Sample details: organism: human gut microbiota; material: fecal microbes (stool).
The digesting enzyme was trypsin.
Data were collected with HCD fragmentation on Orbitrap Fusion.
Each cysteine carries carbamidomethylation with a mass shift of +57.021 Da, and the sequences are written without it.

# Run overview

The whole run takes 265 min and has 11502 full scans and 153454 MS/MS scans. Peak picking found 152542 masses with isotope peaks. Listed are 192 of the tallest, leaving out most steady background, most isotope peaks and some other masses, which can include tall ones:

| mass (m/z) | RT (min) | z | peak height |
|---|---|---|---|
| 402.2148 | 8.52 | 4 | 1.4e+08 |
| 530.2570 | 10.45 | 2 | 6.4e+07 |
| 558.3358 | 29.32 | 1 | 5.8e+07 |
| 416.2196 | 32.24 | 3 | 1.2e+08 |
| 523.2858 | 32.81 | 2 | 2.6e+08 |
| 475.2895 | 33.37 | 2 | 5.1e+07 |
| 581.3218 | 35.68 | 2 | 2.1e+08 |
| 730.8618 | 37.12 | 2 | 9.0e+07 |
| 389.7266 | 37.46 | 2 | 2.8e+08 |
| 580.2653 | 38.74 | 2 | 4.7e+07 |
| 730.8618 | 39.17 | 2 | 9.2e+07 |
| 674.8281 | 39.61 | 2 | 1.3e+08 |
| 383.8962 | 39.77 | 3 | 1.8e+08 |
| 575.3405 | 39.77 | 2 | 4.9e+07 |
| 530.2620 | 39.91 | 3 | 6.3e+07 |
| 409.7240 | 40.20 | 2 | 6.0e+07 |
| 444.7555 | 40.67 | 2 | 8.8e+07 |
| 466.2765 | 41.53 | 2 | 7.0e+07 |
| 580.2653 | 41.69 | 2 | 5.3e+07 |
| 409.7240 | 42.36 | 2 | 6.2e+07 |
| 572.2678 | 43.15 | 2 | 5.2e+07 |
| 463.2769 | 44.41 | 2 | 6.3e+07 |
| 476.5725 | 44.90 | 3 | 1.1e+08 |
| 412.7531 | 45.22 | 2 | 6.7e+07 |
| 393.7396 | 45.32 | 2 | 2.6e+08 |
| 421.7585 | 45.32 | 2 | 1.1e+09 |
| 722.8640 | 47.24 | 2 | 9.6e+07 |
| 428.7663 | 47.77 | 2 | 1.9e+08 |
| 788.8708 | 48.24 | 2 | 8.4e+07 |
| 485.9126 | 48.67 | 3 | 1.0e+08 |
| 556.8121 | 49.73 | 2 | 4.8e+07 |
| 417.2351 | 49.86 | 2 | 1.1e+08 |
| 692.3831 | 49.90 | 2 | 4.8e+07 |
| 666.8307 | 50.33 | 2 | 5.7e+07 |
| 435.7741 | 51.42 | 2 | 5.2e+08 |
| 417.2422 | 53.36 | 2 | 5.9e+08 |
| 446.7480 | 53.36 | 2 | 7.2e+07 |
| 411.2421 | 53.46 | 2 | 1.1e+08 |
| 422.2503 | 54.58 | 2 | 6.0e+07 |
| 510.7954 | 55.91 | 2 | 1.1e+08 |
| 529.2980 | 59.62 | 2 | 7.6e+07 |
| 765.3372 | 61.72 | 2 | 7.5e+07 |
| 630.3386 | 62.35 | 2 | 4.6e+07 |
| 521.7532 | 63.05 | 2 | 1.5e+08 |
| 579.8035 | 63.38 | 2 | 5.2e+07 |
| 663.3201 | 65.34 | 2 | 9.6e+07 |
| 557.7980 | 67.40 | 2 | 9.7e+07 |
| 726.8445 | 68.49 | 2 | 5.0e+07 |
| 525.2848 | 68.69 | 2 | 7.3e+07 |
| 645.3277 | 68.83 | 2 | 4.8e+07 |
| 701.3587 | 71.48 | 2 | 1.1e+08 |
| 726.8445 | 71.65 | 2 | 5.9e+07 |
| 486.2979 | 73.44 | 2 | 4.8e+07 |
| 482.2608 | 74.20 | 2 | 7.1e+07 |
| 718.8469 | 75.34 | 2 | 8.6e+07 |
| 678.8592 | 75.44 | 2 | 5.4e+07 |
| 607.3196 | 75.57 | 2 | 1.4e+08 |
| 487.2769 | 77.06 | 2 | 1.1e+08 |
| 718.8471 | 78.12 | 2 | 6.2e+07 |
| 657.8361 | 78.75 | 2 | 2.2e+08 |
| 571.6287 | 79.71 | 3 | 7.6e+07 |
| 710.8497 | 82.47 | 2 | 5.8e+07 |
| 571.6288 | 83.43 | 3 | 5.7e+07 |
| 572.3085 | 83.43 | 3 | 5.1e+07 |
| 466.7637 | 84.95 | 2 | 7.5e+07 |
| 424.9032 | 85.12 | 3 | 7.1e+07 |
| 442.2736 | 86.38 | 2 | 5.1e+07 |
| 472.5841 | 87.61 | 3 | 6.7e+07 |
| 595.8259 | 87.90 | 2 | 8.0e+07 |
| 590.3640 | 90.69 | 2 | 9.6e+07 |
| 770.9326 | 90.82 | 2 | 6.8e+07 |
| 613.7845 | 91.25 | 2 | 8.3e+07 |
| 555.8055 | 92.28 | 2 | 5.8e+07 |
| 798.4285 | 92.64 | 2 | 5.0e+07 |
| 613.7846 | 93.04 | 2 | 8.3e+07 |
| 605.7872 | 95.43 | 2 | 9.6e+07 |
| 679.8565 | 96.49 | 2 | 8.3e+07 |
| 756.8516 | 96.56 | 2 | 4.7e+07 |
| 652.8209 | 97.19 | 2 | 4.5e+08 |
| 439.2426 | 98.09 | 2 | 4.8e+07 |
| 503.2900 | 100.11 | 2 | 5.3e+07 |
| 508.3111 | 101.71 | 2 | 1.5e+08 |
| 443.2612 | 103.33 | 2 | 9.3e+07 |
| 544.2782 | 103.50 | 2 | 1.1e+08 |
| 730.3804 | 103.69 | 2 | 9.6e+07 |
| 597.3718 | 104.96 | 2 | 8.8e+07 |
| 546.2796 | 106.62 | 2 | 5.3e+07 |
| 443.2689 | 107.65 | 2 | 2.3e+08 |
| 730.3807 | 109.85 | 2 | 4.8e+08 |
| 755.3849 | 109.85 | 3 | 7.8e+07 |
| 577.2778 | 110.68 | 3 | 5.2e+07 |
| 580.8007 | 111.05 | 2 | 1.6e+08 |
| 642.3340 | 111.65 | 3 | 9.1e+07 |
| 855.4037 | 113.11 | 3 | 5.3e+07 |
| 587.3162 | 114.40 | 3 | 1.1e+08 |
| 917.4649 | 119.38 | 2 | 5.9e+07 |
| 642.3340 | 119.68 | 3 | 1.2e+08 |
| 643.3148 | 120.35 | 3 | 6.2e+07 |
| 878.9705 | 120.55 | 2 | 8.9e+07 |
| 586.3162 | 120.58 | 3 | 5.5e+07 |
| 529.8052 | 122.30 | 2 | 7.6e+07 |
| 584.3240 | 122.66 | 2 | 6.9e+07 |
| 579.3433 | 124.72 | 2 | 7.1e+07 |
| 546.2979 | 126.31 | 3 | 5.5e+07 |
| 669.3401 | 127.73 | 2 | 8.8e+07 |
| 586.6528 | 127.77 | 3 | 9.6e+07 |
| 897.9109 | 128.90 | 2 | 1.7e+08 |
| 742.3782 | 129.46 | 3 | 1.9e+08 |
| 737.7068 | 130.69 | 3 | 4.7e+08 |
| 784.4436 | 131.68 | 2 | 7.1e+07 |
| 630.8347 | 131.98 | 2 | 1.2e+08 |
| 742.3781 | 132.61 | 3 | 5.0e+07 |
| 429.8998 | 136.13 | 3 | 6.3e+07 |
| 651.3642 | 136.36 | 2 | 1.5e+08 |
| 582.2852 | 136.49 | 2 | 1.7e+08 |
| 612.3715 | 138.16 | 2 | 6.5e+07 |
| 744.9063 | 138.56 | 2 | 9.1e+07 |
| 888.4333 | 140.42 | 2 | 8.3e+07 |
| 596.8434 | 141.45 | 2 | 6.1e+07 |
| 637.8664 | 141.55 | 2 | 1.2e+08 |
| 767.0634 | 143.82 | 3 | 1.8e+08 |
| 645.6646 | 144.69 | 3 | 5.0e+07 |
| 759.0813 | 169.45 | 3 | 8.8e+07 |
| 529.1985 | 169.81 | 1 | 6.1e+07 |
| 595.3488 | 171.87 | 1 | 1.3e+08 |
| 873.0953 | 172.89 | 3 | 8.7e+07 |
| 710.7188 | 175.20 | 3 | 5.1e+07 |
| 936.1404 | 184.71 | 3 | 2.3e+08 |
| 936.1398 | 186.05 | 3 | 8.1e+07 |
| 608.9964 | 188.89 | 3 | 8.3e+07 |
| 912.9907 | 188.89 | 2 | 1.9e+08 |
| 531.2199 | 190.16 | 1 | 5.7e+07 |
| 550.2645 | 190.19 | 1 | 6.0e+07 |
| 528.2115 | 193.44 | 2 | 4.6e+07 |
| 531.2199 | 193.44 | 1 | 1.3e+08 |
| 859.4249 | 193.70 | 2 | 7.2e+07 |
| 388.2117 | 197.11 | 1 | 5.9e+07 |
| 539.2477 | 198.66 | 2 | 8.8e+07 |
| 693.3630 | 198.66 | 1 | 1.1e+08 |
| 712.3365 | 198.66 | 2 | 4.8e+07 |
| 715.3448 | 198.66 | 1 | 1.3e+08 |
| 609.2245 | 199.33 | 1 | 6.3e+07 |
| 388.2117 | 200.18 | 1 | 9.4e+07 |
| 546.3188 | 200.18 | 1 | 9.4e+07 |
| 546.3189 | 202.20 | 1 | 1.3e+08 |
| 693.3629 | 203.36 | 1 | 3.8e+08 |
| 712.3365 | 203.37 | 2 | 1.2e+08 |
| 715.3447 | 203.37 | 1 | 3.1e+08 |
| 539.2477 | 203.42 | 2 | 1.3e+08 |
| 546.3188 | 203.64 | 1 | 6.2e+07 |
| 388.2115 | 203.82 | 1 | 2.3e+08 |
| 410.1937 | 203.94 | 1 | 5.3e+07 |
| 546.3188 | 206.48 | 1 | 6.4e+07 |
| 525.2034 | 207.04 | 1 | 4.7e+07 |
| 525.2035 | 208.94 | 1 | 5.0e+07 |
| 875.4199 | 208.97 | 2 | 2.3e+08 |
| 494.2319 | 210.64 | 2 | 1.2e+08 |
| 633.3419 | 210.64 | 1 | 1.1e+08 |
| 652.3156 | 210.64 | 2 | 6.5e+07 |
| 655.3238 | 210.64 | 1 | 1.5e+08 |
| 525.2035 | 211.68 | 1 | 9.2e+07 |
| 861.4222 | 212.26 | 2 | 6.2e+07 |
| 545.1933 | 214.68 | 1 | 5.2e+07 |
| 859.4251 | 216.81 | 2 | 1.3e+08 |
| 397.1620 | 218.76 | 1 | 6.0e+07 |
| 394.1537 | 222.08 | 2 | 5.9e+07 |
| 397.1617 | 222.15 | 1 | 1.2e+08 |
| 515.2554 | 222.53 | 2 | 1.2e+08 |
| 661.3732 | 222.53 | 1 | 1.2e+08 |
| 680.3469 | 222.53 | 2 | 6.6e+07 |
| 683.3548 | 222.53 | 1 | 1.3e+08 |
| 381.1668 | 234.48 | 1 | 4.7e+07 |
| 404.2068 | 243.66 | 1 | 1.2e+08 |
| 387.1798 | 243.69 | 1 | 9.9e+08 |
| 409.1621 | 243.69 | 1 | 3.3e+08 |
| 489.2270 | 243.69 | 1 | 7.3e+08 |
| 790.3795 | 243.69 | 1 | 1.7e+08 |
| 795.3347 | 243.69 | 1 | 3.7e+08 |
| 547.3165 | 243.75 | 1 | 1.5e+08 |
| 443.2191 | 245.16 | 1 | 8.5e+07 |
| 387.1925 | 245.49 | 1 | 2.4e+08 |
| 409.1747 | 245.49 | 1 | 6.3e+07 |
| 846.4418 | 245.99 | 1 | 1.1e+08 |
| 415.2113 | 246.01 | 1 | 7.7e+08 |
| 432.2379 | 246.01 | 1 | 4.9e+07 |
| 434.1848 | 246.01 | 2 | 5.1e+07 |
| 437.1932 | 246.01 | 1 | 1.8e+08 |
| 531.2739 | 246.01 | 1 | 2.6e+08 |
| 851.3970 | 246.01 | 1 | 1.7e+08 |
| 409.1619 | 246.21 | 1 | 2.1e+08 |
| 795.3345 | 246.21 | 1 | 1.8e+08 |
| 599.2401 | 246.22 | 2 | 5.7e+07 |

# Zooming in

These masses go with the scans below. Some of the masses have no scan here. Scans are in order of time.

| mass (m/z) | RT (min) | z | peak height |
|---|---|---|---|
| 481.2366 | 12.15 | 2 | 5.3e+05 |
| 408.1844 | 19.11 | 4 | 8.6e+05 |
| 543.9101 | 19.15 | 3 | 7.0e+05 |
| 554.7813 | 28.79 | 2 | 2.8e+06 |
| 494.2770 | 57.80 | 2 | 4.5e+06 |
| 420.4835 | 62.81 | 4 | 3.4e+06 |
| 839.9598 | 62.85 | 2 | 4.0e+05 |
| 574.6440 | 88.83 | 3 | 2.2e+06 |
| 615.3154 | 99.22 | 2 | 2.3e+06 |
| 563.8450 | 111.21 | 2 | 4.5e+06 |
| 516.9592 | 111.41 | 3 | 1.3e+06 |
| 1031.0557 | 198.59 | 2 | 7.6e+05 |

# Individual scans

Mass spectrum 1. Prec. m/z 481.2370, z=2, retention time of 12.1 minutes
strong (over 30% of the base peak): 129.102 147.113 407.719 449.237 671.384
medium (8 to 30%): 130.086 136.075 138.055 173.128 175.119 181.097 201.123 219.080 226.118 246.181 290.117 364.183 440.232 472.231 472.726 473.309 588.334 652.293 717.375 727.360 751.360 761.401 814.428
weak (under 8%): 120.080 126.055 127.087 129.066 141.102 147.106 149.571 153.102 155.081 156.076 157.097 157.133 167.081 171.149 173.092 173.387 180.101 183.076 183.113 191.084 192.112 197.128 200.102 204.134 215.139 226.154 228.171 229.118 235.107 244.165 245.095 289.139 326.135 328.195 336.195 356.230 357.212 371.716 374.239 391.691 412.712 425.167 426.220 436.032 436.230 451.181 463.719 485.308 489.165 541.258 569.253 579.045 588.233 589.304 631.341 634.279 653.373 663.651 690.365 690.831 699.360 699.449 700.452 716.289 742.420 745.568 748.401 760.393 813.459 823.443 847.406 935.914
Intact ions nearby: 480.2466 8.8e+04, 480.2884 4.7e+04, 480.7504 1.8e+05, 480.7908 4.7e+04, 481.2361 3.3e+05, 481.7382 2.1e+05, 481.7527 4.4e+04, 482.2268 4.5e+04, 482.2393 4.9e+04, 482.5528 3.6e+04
Fragment assignments: 147.11 y1; 246.18 y2; 374.24 y3; 473.31 y4; 588.33 y5; 717.38 y6; 814.43 y7; 407.72 y7^2; 245.10 b2; 489.17 b4; 588.23 b5; 716.29 b6; 129.10 y1-H2O; 130.09 y1-NH3; 228.17 y2-H2O; 356.23 y3-H2O; 357.21 y3-NH3; 699.36 y6-H2O; 181.10 b2-CH4SO; 425.17 b4-CH4SO; 652.29 b6-CH4SO; 751.36 b7-CH4SO; 449.24 p-CH4SO^2; 472.23 p-H2O^2; 472.73 p-NH3^2; 569.25 int PEDVQ
Proposed peptide: M[Oxidation]PEDVQVK (prob. 99%)

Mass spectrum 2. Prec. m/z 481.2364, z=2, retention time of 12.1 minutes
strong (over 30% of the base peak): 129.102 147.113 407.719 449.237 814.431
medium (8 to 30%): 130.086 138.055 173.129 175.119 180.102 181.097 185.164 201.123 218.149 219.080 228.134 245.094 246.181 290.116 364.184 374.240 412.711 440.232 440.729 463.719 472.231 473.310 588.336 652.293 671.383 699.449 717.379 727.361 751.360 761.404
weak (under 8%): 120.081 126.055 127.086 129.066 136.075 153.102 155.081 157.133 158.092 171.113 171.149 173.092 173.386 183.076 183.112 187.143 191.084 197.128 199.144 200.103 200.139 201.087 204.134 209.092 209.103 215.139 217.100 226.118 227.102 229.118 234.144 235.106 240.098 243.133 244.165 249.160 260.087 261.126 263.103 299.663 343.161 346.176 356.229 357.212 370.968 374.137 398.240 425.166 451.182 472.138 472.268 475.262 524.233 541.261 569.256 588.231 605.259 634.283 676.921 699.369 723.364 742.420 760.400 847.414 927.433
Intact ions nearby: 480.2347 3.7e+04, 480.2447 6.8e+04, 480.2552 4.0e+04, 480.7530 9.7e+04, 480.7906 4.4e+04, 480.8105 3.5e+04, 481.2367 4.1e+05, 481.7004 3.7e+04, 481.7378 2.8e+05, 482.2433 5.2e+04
Same precursor as scan 1 and at about the same time. Recurring here: scan 1's y1, y2, y3, y4, y5, y6, y7 and y7^2.
Fragment assignments: 147.11 y1; 246.18 y2; 374.24 y3; 473.31 y4; 588.34 y5; 717.38 y6; 814.43 y7; 407.72 y7^2; 245.09 b2; 374.14 b3; 588.23 b5; 129.10 y1-H2O; 130.09 y1-NH3; 356.23 y3-H2O; 357.21 y3-NH3; 699.37 y6-H2O; 181.10 b2-CH4SO; 425.17 b4-CH4SO; 524.23 b5-CH4SO; 652.29 b6-CH4SO; 751.36 b7-CH4SO; 217.10 a2; 449.24 p-CH4SO^2; 472.23 p-H2O^2; 343.16 int DVQ; 569.26 int PEDVQ
Proposed peptide: M[Oxidation]PEDVQVK (prob. 99%)

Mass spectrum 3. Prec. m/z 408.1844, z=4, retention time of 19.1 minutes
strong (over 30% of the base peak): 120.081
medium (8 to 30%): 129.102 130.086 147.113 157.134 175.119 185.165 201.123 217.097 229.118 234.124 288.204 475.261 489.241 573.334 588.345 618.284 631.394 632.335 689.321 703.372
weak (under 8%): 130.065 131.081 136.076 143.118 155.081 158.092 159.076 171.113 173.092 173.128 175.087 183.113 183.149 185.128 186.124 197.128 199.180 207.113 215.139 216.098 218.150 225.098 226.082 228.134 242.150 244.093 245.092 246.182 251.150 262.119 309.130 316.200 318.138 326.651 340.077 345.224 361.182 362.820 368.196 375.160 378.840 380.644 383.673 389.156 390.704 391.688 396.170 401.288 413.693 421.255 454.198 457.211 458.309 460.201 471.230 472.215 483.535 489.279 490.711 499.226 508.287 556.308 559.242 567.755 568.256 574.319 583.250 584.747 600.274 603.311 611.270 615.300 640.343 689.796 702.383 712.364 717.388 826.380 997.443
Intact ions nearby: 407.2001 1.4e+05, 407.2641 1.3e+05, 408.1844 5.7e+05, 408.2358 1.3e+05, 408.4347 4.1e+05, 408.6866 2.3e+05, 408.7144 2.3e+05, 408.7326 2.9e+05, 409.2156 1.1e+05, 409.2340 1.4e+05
Fragment assignments: 175.12 y1; 361.18 y3; 489.24 y4; 618.28 y5; 689.32 y6; 826.38 y7; 413.69 y7^2; 997.44 y9; 499.23 y9^2; 567.76 y10^2; 378.84 y10^3; 611.27 y11^2; 262.12 b2; 158.09 y1-NH3; 471.23 y4-H2O; 472.22 y4-NH3; 600.27 y5-H2O; 490.71 y9-NH3^2; 559.24 y10-NH3^2; 245.09 b2-NH3; 234.12 a2; 309.13 int HGN; 120.08 Imm-F; 568.26 y10^2 iso1
Proposed peptide: FNFSHGNHAEQGER (prob. 99%)

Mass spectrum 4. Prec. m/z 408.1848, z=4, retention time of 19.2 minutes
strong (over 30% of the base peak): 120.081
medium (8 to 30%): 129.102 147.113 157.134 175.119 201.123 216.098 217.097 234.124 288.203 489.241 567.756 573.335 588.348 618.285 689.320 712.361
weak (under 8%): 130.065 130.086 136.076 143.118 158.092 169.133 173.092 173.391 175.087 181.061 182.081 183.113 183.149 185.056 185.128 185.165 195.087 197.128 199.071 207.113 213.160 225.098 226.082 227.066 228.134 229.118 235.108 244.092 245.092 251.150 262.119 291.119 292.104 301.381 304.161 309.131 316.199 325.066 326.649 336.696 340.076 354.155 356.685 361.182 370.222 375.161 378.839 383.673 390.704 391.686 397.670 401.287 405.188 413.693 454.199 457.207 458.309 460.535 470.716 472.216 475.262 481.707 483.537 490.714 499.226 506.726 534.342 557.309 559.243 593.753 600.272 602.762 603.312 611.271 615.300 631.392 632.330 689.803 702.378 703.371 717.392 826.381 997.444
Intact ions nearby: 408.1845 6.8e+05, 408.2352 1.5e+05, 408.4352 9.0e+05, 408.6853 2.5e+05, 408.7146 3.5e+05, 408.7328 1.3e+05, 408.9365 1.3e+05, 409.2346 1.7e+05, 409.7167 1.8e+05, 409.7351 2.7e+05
Same precursor as scan 3 and at about the same time. Recurring here: scan 3's y6, y7, y7^2, y9, y9^2, y10^2, y10^3 and y11^2.
Fragment assignments: 175.12 y1; 304.16 y2; 361.18 y3; 489.24 y4; 618.29 y5; 689.32 y6; 826.38 y7; 413.69 y7^2; 470.72 y8^2; 997.44 y9; 499.23 y9^2; 567.76 y10^2; 378.84 y10^3; 611.27 y11^2; 262.12 b2; 506.73 b9^2; 158.09 y1-NH3; 472.22 y4-NH3; 600.27 y5-H2O; 490.71 y9-NH3^2; 559.24 y10-NH3^2; 602.76 y11-NH3^2; 245.09 b2-NH3; 234.12 a2; 195.09 int HG; 207.11 int FS-CO; 217.10 int FS-H2O; 225.10 int SH; 235.11 int FS; 309.13 int HGN; 120.08 Imm-F
Proposed peptide: FNFSHGNHAEQGER (prob. 99%)

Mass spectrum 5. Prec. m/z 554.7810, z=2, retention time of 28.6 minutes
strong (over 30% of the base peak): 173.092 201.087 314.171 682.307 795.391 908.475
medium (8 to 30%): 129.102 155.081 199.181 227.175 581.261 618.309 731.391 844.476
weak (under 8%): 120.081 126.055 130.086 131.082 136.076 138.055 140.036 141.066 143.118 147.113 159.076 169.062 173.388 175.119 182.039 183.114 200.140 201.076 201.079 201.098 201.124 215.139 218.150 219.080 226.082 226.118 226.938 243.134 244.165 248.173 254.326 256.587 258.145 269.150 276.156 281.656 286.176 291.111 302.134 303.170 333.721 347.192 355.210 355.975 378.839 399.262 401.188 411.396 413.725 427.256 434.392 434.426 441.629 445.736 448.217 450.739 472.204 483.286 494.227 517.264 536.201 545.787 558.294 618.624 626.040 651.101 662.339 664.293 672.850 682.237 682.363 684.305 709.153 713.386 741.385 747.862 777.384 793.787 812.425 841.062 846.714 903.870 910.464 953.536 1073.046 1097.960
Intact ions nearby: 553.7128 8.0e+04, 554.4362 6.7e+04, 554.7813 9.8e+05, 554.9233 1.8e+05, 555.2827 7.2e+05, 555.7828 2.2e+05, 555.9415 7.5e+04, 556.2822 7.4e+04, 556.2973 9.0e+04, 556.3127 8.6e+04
Fragment assignments: 147.11 y1; 276.16 y2; 347.19 y3; 494.23 y4; 581.26 y5; 682.31 y6; 795.39 y7; 908.48 y8; 201.09 b2; 314.17 b3; 427.26 b4; 129.10 y1-H2O; 130.09 y1-NH3; 258.15 y2-H2O; 517.26 y5-CH4SO; 618.31 y6-CH4SO; 664.29 y6-H2O; 731.39 y7-CH4SO; 777.38 y7-H2O; 844.48 y8-CH4SO; 445.74 y8-H2O^2; 173.09 a2; 286.18 a3; 399.26 a4; 199.18 int LI-CO; 215.14 int IT; 219.08 int M[Oxidation]A; 227.18 int LI; 243.13 int EL
Proposed peptide: AELITSM[Oxidation]AEK (prob. 99%)

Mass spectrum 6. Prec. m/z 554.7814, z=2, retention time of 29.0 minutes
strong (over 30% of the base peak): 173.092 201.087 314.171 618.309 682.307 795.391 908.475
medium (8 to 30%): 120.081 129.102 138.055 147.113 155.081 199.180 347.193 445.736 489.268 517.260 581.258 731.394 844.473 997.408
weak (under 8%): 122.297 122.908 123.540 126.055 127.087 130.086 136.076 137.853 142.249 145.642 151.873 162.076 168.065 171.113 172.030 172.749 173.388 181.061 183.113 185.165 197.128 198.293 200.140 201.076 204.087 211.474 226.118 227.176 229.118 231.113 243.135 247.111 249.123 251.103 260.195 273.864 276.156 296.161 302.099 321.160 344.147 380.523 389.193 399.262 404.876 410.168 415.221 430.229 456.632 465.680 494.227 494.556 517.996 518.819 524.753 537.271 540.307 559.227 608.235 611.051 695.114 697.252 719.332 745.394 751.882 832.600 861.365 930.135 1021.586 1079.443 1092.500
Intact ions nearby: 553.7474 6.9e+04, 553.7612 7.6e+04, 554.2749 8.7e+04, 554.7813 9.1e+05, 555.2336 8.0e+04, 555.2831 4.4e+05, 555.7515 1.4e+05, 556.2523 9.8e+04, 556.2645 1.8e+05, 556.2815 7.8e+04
Same precursor as scan 5 and at about the same time. Shared peaks include scan 5's y1, y2, y3, y4, y5, y6, y7 and y8.
Fragment assignments: 147.11 y1; 276.16 y2; 347.19 y3; 494.23 y4; 581.26 y5; 682.31 y6; 795.39 y7; 908.48 y8; 201.09 b2; 314.17 b3; 129.10 y1-H2O; 130.09 y1-NH3; 430.23 y4-CH4SO; 517.26 y5-CH4SO; 618.31 y6-CH4SO; 731.39 y7-CH4SO; 389.19 y7-H2O^2; 844.47 y8-CH4SO; 445.74 y8-H2O^2; 296.16 b3-H2O; 173.09 a2; 199.18 int LI-CO; 227.18 int LI; 243.14 int EL
Proposed peptide: AELITSM[Oxidation]AEK (prob. 99%)

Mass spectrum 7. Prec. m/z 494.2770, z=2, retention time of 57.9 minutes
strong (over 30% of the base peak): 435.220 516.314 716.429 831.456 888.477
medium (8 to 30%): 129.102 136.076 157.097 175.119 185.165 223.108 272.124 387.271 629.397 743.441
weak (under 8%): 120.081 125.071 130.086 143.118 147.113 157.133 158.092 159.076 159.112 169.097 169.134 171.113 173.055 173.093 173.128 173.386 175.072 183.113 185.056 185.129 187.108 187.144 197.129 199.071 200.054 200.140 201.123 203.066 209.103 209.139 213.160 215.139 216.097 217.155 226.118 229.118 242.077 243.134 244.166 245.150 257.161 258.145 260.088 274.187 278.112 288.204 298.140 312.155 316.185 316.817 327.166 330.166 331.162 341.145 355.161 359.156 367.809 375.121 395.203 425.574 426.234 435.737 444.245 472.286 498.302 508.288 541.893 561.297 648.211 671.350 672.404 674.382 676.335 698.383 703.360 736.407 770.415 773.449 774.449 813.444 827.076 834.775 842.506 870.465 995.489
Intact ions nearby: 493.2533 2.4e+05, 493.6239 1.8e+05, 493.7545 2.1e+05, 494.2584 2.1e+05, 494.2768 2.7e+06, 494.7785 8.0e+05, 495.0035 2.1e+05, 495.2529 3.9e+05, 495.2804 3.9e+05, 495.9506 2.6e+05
Fragment assignments: 175.12 y1; 274.19 y2; 387.27 y3; 516.31 y4; 629.40 y5; 716.43 y6; 831.46 y7; 888.48 y8; 157.10 b2; 272.12 b3; 359.16 b4; 158.09 y1-NH3; 257.16 y2-NH3; 498.30 y4-H2O; 870.47 y8-H2O; 435.74 y8-H2O^2; 341.15 b4-H2O; 129.10 a2; 331.16 a4; 173.06 int GD; 173.13 int SI-CO; 175.07 int DS-CO; 183.11 int SI-H2O; 185.06 int DS-H2O; 185.17 int IV-CO; 201.12 int SI; 203.07 int DS; 213.16 int IV; 215.14 int IE-CO; 242.08 int GDS-H2O; 243.13 int IE; 260.09 int GDS; 312.16 int SIE-H2O; 330.17 int SIE
Proposed peptide: VGDSIEIVR (prob. 99%)

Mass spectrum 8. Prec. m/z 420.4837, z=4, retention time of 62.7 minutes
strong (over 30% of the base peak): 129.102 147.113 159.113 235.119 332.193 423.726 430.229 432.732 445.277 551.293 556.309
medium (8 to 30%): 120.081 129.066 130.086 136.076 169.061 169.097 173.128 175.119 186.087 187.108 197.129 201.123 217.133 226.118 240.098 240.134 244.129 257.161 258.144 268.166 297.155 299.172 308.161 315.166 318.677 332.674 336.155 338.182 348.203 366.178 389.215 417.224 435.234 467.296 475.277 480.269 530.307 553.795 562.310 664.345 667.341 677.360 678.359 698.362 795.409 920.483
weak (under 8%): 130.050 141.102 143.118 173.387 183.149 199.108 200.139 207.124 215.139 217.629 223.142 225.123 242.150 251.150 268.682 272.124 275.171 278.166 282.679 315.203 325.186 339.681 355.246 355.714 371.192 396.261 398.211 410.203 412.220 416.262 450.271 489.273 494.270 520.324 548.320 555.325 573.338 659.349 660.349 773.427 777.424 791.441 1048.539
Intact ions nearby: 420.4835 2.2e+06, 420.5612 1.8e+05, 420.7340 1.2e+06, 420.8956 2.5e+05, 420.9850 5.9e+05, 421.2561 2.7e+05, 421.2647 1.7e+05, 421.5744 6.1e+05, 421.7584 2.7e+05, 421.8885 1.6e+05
Fragment assignments: 147.11 y1; 275.17 y2; 332.19 y3; 445.28 y4; 223.14 y4^2; 573.34 y5; 187.11 b2; 315.20 b3; 430.23 b4; 664.35 b6; 332.67 b6^2; 777.42 b7; 389.22 b7^2; 432.73 b8^2; 489.27 b9^2; 553.80 b10^2; 412.22 b11^3; 129.10 y1-H2O; 130.09 y1-NH3; 257.16 y2-H2O; 258.14 y2-NH3; 315.17 y3-NH3; 556.31 y5-NH3; 169.10 b2-H2O; 423.73 b8-H2O^2; 480.27 b9-H2O^2; 159.11 a2; 173.13 int LS-CO; 186.09 int GQ; 201.12 int LS; 207.12 int PH-CO; 235.12 int PH; 242.15 int QL; 244.13 int KD; 251.15 int HL; 299.17 int QLG; 338.18 int HLS; 348.20 int PHL; 371.19 int LEQ; 435.23 int PHLS; 548.32 int PHLSL; 677.36 int PHLSLE
Proposed peptide: SVKDPHLSLEQLGQK (prob. 99%)

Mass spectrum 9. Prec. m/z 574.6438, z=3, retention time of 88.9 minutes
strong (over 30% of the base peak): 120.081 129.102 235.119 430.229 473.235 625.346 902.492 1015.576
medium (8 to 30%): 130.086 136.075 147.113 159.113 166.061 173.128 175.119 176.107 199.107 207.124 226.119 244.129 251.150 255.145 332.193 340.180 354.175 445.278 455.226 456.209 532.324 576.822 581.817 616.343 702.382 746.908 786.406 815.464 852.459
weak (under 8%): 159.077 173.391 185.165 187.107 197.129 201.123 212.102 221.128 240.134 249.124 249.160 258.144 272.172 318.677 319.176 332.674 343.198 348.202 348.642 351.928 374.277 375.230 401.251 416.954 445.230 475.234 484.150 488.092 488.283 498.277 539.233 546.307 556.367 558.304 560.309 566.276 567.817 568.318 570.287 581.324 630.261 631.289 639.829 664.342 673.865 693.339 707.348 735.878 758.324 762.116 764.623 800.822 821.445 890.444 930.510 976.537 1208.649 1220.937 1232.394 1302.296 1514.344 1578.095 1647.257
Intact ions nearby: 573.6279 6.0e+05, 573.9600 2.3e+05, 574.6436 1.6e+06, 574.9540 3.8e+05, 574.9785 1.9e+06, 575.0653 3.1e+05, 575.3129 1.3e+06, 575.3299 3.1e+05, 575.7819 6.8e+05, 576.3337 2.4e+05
Compared with scan 8, this peptide measures about 43.00 Da heavier. Recurring here: scan 8's y1, y3 and y4. Moved by the same mass, divided by the ion's charge: that scan's b4 to 473.24, b6 to 707.35, b6^2 to 354.18.
Fragment assignments: 147.11 y1; 332.19 y3; 445.28 y4; 702.38 y6; 815.46 y7; 902.49 y8; 1015.58 y9; 576.82 y10^2; 625.35 y11^2; 746.91 y13^2; 498.28 y13^3; 473.24 b4; 570.29 b5; 707.35 b6; 354.18 b6^2; 129.10 y1-H2O; 130.09 y1-NH3; 258.14 y2-NH3; 567.82 y10-H2O^2; 616.34 y11-H2O^2; 673.87 y12-H2O^2; 212.10 b2-H2O; 455.23 b4-H2O; 456.21 b4-NH3; 890.44 b8-NH3; 445.23 b8-H2O^2; 173.13 int LS-CO; 201.12 int LS; 207.12 int PH-CO; 235.12 int PH; 244.13 int KD; 251.15 int HL; 343.20 int VKD; 348.20 int PHL; 568.32 y10-H2O^2 iso1
Proposed peptide: [Carbamyl]-SVKDPHLSLEQLGQK (prob. 90%)

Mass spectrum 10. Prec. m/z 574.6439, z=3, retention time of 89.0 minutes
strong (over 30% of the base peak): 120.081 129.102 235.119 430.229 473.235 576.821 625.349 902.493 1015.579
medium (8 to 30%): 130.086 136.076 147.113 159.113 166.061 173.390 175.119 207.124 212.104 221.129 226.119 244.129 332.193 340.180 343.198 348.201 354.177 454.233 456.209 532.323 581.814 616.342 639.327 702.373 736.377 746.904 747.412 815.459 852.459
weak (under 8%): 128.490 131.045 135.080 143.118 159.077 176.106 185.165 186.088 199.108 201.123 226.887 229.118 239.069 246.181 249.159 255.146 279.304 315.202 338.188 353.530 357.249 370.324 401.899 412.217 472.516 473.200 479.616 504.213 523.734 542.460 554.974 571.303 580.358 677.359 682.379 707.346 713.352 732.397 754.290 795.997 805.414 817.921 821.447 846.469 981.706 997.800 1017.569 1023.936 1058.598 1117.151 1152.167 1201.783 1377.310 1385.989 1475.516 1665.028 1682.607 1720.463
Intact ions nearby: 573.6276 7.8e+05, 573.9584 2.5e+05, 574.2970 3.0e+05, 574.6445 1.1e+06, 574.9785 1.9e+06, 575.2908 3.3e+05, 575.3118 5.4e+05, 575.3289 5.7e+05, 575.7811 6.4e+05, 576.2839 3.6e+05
The same precursor as scan 9 and at about the same time. The peaks in common include that scan's y3, y6, y7, y8, y9, y10^2, y11^2 and y13^2.
Fragment assignments: 147.11 y1; 332.19 y3; 702.37 y6; 815.46 y7; 902.49 y8; 1015.58 y9; 576.82 y10^2; 625.35 y11^2; 746.90 y13^2; 131.05 b1; 473.24 b4; 707.35 b6; 354.18 b6^2; 454.23 b8^2; 639.33 b11^2; 129.10 y1-H2O; 130.09 y1-NH3; 616.34 y11-H2O^2; 212.10 b2-H2O; 456.21 b4-NH3; 343.20 int VKD; 348.20 int PHL; 677.36 int PHLSLE; 747.41 y13^2 iso1
Proposed peptide: [Carbamyl]-SVKDPHLSLEQLGQK (prob. 85%)

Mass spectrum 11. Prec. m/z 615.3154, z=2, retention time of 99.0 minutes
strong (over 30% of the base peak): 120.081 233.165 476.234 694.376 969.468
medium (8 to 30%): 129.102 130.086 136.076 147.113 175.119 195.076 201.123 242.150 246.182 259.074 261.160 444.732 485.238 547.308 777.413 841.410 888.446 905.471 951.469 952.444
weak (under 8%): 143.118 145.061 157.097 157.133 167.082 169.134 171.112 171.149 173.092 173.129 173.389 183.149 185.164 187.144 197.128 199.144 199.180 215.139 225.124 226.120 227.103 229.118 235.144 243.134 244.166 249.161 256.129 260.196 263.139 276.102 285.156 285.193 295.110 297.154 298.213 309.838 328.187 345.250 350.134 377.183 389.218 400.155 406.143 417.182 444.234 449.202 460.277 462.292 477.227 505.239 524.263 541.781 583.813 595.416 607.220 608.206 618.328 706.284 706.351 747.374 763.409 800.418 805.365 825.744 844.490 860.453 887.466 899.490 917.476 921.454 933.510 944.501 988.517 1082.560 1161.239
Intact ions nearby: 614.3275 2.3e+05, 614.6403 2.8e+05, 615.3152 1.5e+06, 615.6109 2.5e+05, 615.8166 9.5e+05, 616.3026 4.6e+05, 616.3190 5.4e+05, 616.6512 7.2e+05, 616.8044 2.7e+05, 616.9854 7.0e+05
Fragment assignments: 147.11 y1; 246.18 y2; 345.25 y3; 460.28 y4; 547.31 y5; 694.38 y6; 841.41 y7; 969.47 y8; 485.24 y8^2; 1082.56 y9; 541.78 y9^2; 261.16 b2; 389.22 b3; 129.10 y1-H2O; 130.09 y1-NH3; 777.41 y7-CH4SO; 905.47 y8-CH4SO; 951.47 y8-H2O; 952.44 y8-NH3; 476.23 y8-H2O^2; 706.35 b6-CH4SO; 233.17 a2; 171.15 int VV-CO; 199.14 int VV; 242.15 int IQ; 276.10 int QM[Oxidation]; 295.11 int M[Oxidation]F; 350.13 int FSD; 449.20 int FSDV; 120.08 Imm-F
Proposed peptide: FIQM[Oxidation]FSDVVK (prob. 99%)

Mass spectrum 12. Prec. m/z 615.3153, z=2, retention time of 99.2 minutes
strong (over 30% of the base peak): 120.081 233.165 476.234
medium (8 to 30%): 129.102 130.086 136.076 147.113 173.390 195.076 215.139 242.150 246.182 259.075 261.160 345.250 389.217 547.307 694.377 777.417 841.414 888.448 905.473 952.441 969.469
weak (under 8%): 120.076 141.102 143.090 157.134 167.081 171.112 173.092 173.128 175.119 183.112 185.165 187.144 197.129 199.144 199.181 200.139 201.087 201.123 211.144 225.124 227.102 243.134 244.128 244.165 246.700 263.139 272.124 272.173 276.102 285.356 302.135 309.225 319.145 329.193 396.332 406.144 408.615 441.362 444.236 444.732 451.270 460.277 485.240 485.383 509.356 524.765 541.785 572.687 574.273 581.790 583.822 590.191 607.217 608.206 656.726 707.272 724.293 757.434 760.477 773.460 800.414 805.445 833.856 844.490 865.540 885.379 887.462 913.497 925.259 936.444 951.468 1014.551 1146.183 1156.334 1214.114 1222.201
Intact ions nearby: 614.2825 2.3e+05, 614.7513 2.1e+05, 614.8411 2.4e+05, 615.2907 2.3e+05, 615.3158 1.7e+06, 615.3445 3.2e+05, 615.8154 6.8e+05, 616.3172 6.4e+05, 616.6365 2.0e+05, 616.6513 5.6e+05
Same precursor as scan 11 and at about the same time. Recurring here: that scan's y3, y4, y5, y6, y7, y8, y8^2 and y9^2.
Fragment assignments: 147.11 y1; 246.18 y2; 345.25 y3; 460.28 y4; 547.31 y5; 694.38 y6; 841.41 y7; 969.47 y8; 485.24 y8^2; 541.79 y9^2; 261.16 b2; 389.22 b3; 885.38 b7; 129.10 y1-H2O; 130.09 y1-NH3; 777.42 y7-CH4SO; 905.47 y8-CH4SO; 951.47 y8-H2O; 952.44 y8-NH3; 476.23 y8-H2O^2; 233.17 a2; 199.14 int VV; 242.15 int IQ; 276.10 int QM[Oxidation]; 302.14 int SDV; 120.08 Imm-F
Proposed peptide: FIQM[Oxidation]FSDVVK (prob. 99%)

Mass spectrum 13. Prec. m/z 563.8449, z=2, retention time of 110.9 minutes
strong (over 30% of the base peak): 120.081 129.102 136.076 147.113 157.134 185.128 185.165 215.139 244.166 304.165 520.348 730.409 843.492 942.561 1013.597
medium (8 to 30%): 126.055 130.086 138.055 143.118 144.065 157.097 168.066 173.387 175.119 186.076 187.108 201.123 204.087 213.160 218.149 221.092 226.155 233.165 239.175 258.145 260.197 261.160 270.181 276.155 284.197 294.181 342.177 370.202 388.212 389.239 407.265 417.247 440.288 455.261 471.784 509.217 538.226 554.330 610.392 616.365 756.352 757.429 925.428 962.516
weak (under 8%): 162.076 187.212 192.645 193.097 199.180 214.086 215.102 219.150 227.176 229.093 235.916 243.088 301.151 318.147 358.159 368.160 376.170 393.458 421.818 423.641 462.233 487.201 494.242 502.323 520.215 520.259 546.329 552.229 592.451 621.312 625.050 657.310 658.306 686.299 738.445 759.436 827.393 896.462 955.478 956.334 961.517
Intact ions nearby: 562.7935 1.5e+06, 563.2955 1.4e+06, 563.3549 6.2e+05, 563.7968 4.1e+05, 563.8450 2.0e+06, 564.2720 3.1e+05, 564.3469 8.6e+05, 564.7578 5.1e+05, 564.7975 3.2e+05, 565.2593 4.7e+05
Fragment assignments: none
Proposed peptide: no peptide assigned

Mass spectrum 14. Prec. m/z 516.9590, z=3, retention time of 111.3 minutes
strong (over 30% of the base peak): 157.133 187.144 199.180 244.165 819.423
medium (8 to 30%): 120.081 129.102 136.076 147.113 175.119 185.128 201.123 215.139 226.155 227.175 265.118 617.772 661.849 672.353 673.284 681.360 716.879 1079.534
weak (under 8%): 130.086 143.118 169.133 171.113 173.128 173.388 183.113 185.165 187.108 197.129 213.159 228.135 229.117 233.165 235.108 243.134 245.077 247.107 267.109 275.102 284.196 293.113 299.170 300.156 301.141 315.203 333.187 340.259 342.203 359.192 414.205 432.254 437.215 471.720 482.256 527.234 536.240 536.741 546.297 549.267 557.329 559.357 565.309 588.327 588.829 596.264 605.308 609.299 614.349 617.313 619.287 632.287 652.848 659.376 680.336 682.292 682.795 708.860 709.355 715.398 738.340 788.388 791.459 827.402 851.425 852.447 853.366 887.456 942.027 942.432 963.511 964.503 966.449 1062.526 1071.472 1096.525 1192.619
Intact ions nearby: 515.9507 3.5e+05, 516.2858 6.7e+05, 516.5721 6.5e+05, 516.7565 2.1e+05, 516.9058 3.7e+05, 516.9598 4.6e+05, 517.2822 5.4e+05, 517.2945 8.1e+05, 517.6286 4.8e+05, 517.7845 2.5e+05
Fragment assignments: 147.11 y1; 244.17 y2; 359.19 y3; 614.35 y6; 715.40 y7; 1096.53 y10; 605.31 y11^2; 661.85 y12^2; 227.18 b2; 340.26 b3; 129.10 y1-H2O; 130.09 y1-NH3; 226.16 y2-H2O; 652.85 y12-H2O^2; 199.18 a2; 300.16 int ALD; 342.20 int LLD
Proposed peptide: LLLLDEHTAALDPK (prob. 95%)

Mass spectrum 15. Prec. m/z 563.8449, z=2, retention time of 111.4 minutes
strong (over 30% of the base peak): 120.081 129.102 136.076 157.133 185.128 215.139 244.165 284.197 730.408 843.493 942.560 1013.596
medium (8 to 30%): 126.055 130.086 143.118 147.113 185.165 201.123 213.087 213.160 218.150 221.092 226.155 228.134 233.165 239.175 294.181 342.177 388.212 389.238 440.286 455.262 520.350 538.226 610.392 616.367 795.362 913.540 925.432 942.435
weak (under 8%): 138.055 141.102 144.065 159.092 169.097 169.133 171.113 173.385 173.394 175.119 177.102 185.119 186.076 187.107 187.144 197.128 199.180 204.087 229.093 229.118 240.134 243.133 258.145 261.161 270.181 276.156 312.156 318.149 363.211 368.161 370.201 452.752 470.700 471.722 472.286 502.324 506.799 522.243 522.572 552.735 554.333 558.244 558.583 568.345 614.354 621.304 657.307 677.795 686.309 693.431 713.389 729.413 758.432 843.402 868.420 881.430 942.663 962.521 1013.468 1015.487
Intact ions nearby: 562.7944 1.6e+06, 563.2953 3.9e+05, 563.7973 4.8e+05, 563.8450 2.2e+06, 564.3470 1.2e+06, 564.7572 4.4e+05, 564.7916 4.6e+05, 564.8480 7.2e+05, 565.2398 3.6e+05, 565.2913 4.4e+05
Fragment assignments: none
Proposed peptide: no reliable match

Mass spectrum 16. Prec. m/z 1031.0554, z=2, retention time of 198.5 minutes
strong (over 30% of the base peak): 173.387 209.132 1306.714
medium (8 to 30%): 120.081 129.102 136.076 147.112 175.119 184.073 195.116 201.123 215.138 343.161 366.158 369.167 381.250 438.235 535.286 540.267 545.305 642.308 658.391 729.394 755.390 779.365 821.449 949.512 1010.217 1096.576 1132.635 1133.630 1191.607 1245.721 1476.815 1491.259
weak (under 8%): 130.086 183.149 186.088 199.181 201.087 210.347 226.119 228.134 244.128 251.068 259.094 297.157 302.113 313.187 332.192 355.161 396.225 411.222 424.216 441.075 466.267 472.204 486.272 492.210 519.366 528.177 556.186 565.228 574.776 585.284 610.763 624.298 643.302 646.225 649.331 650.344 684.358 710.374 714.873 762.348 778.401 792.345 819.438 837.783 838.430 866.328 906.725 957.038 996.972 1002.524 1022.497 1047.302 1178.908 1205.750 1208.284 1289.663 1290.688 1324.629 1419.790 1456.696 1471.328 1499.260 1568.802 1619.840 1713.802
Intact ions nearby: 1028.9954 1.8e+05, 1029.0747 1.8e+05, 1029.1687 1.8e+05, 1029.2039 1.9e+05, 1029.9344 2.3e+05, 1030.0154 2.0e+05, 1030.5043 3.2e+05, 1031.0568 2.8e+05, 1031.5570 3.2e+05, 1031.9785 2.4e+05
Fragment assignments: none
Proposed peptide: not identified

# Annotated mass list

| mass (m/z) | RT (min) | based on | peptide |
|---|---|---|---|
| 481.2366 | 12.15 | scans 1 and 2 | M[Oxidation]PEDVQVK |
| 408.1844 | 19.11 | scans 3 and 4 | FNFSHGNHAEQGER |
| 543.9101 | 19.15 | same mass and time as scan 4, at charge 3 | FNFSHGNHAEQGER |
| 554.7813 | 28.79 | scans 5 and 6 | AELITSM[Oxidation]AEK |
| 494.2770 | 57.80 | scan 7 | VGDSIEIVR |
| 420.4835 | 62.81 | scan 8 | SVKDPHLSLEQLGQK |
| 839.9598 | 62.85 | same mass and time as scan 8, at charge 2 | SVKDPHLSLEQLGQK |
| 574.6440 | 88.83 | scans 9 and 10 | [Carbamyl]-SVKDPHLSLEQLGQK |
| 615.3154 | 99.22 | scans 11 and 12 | FIQM[Oxidation]FSDVVK |
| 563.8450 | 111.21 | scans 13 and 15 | unknown |
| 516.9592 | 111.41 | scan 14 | LLLLDEHTAALDPK |
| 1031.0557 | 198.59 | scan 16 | unknown |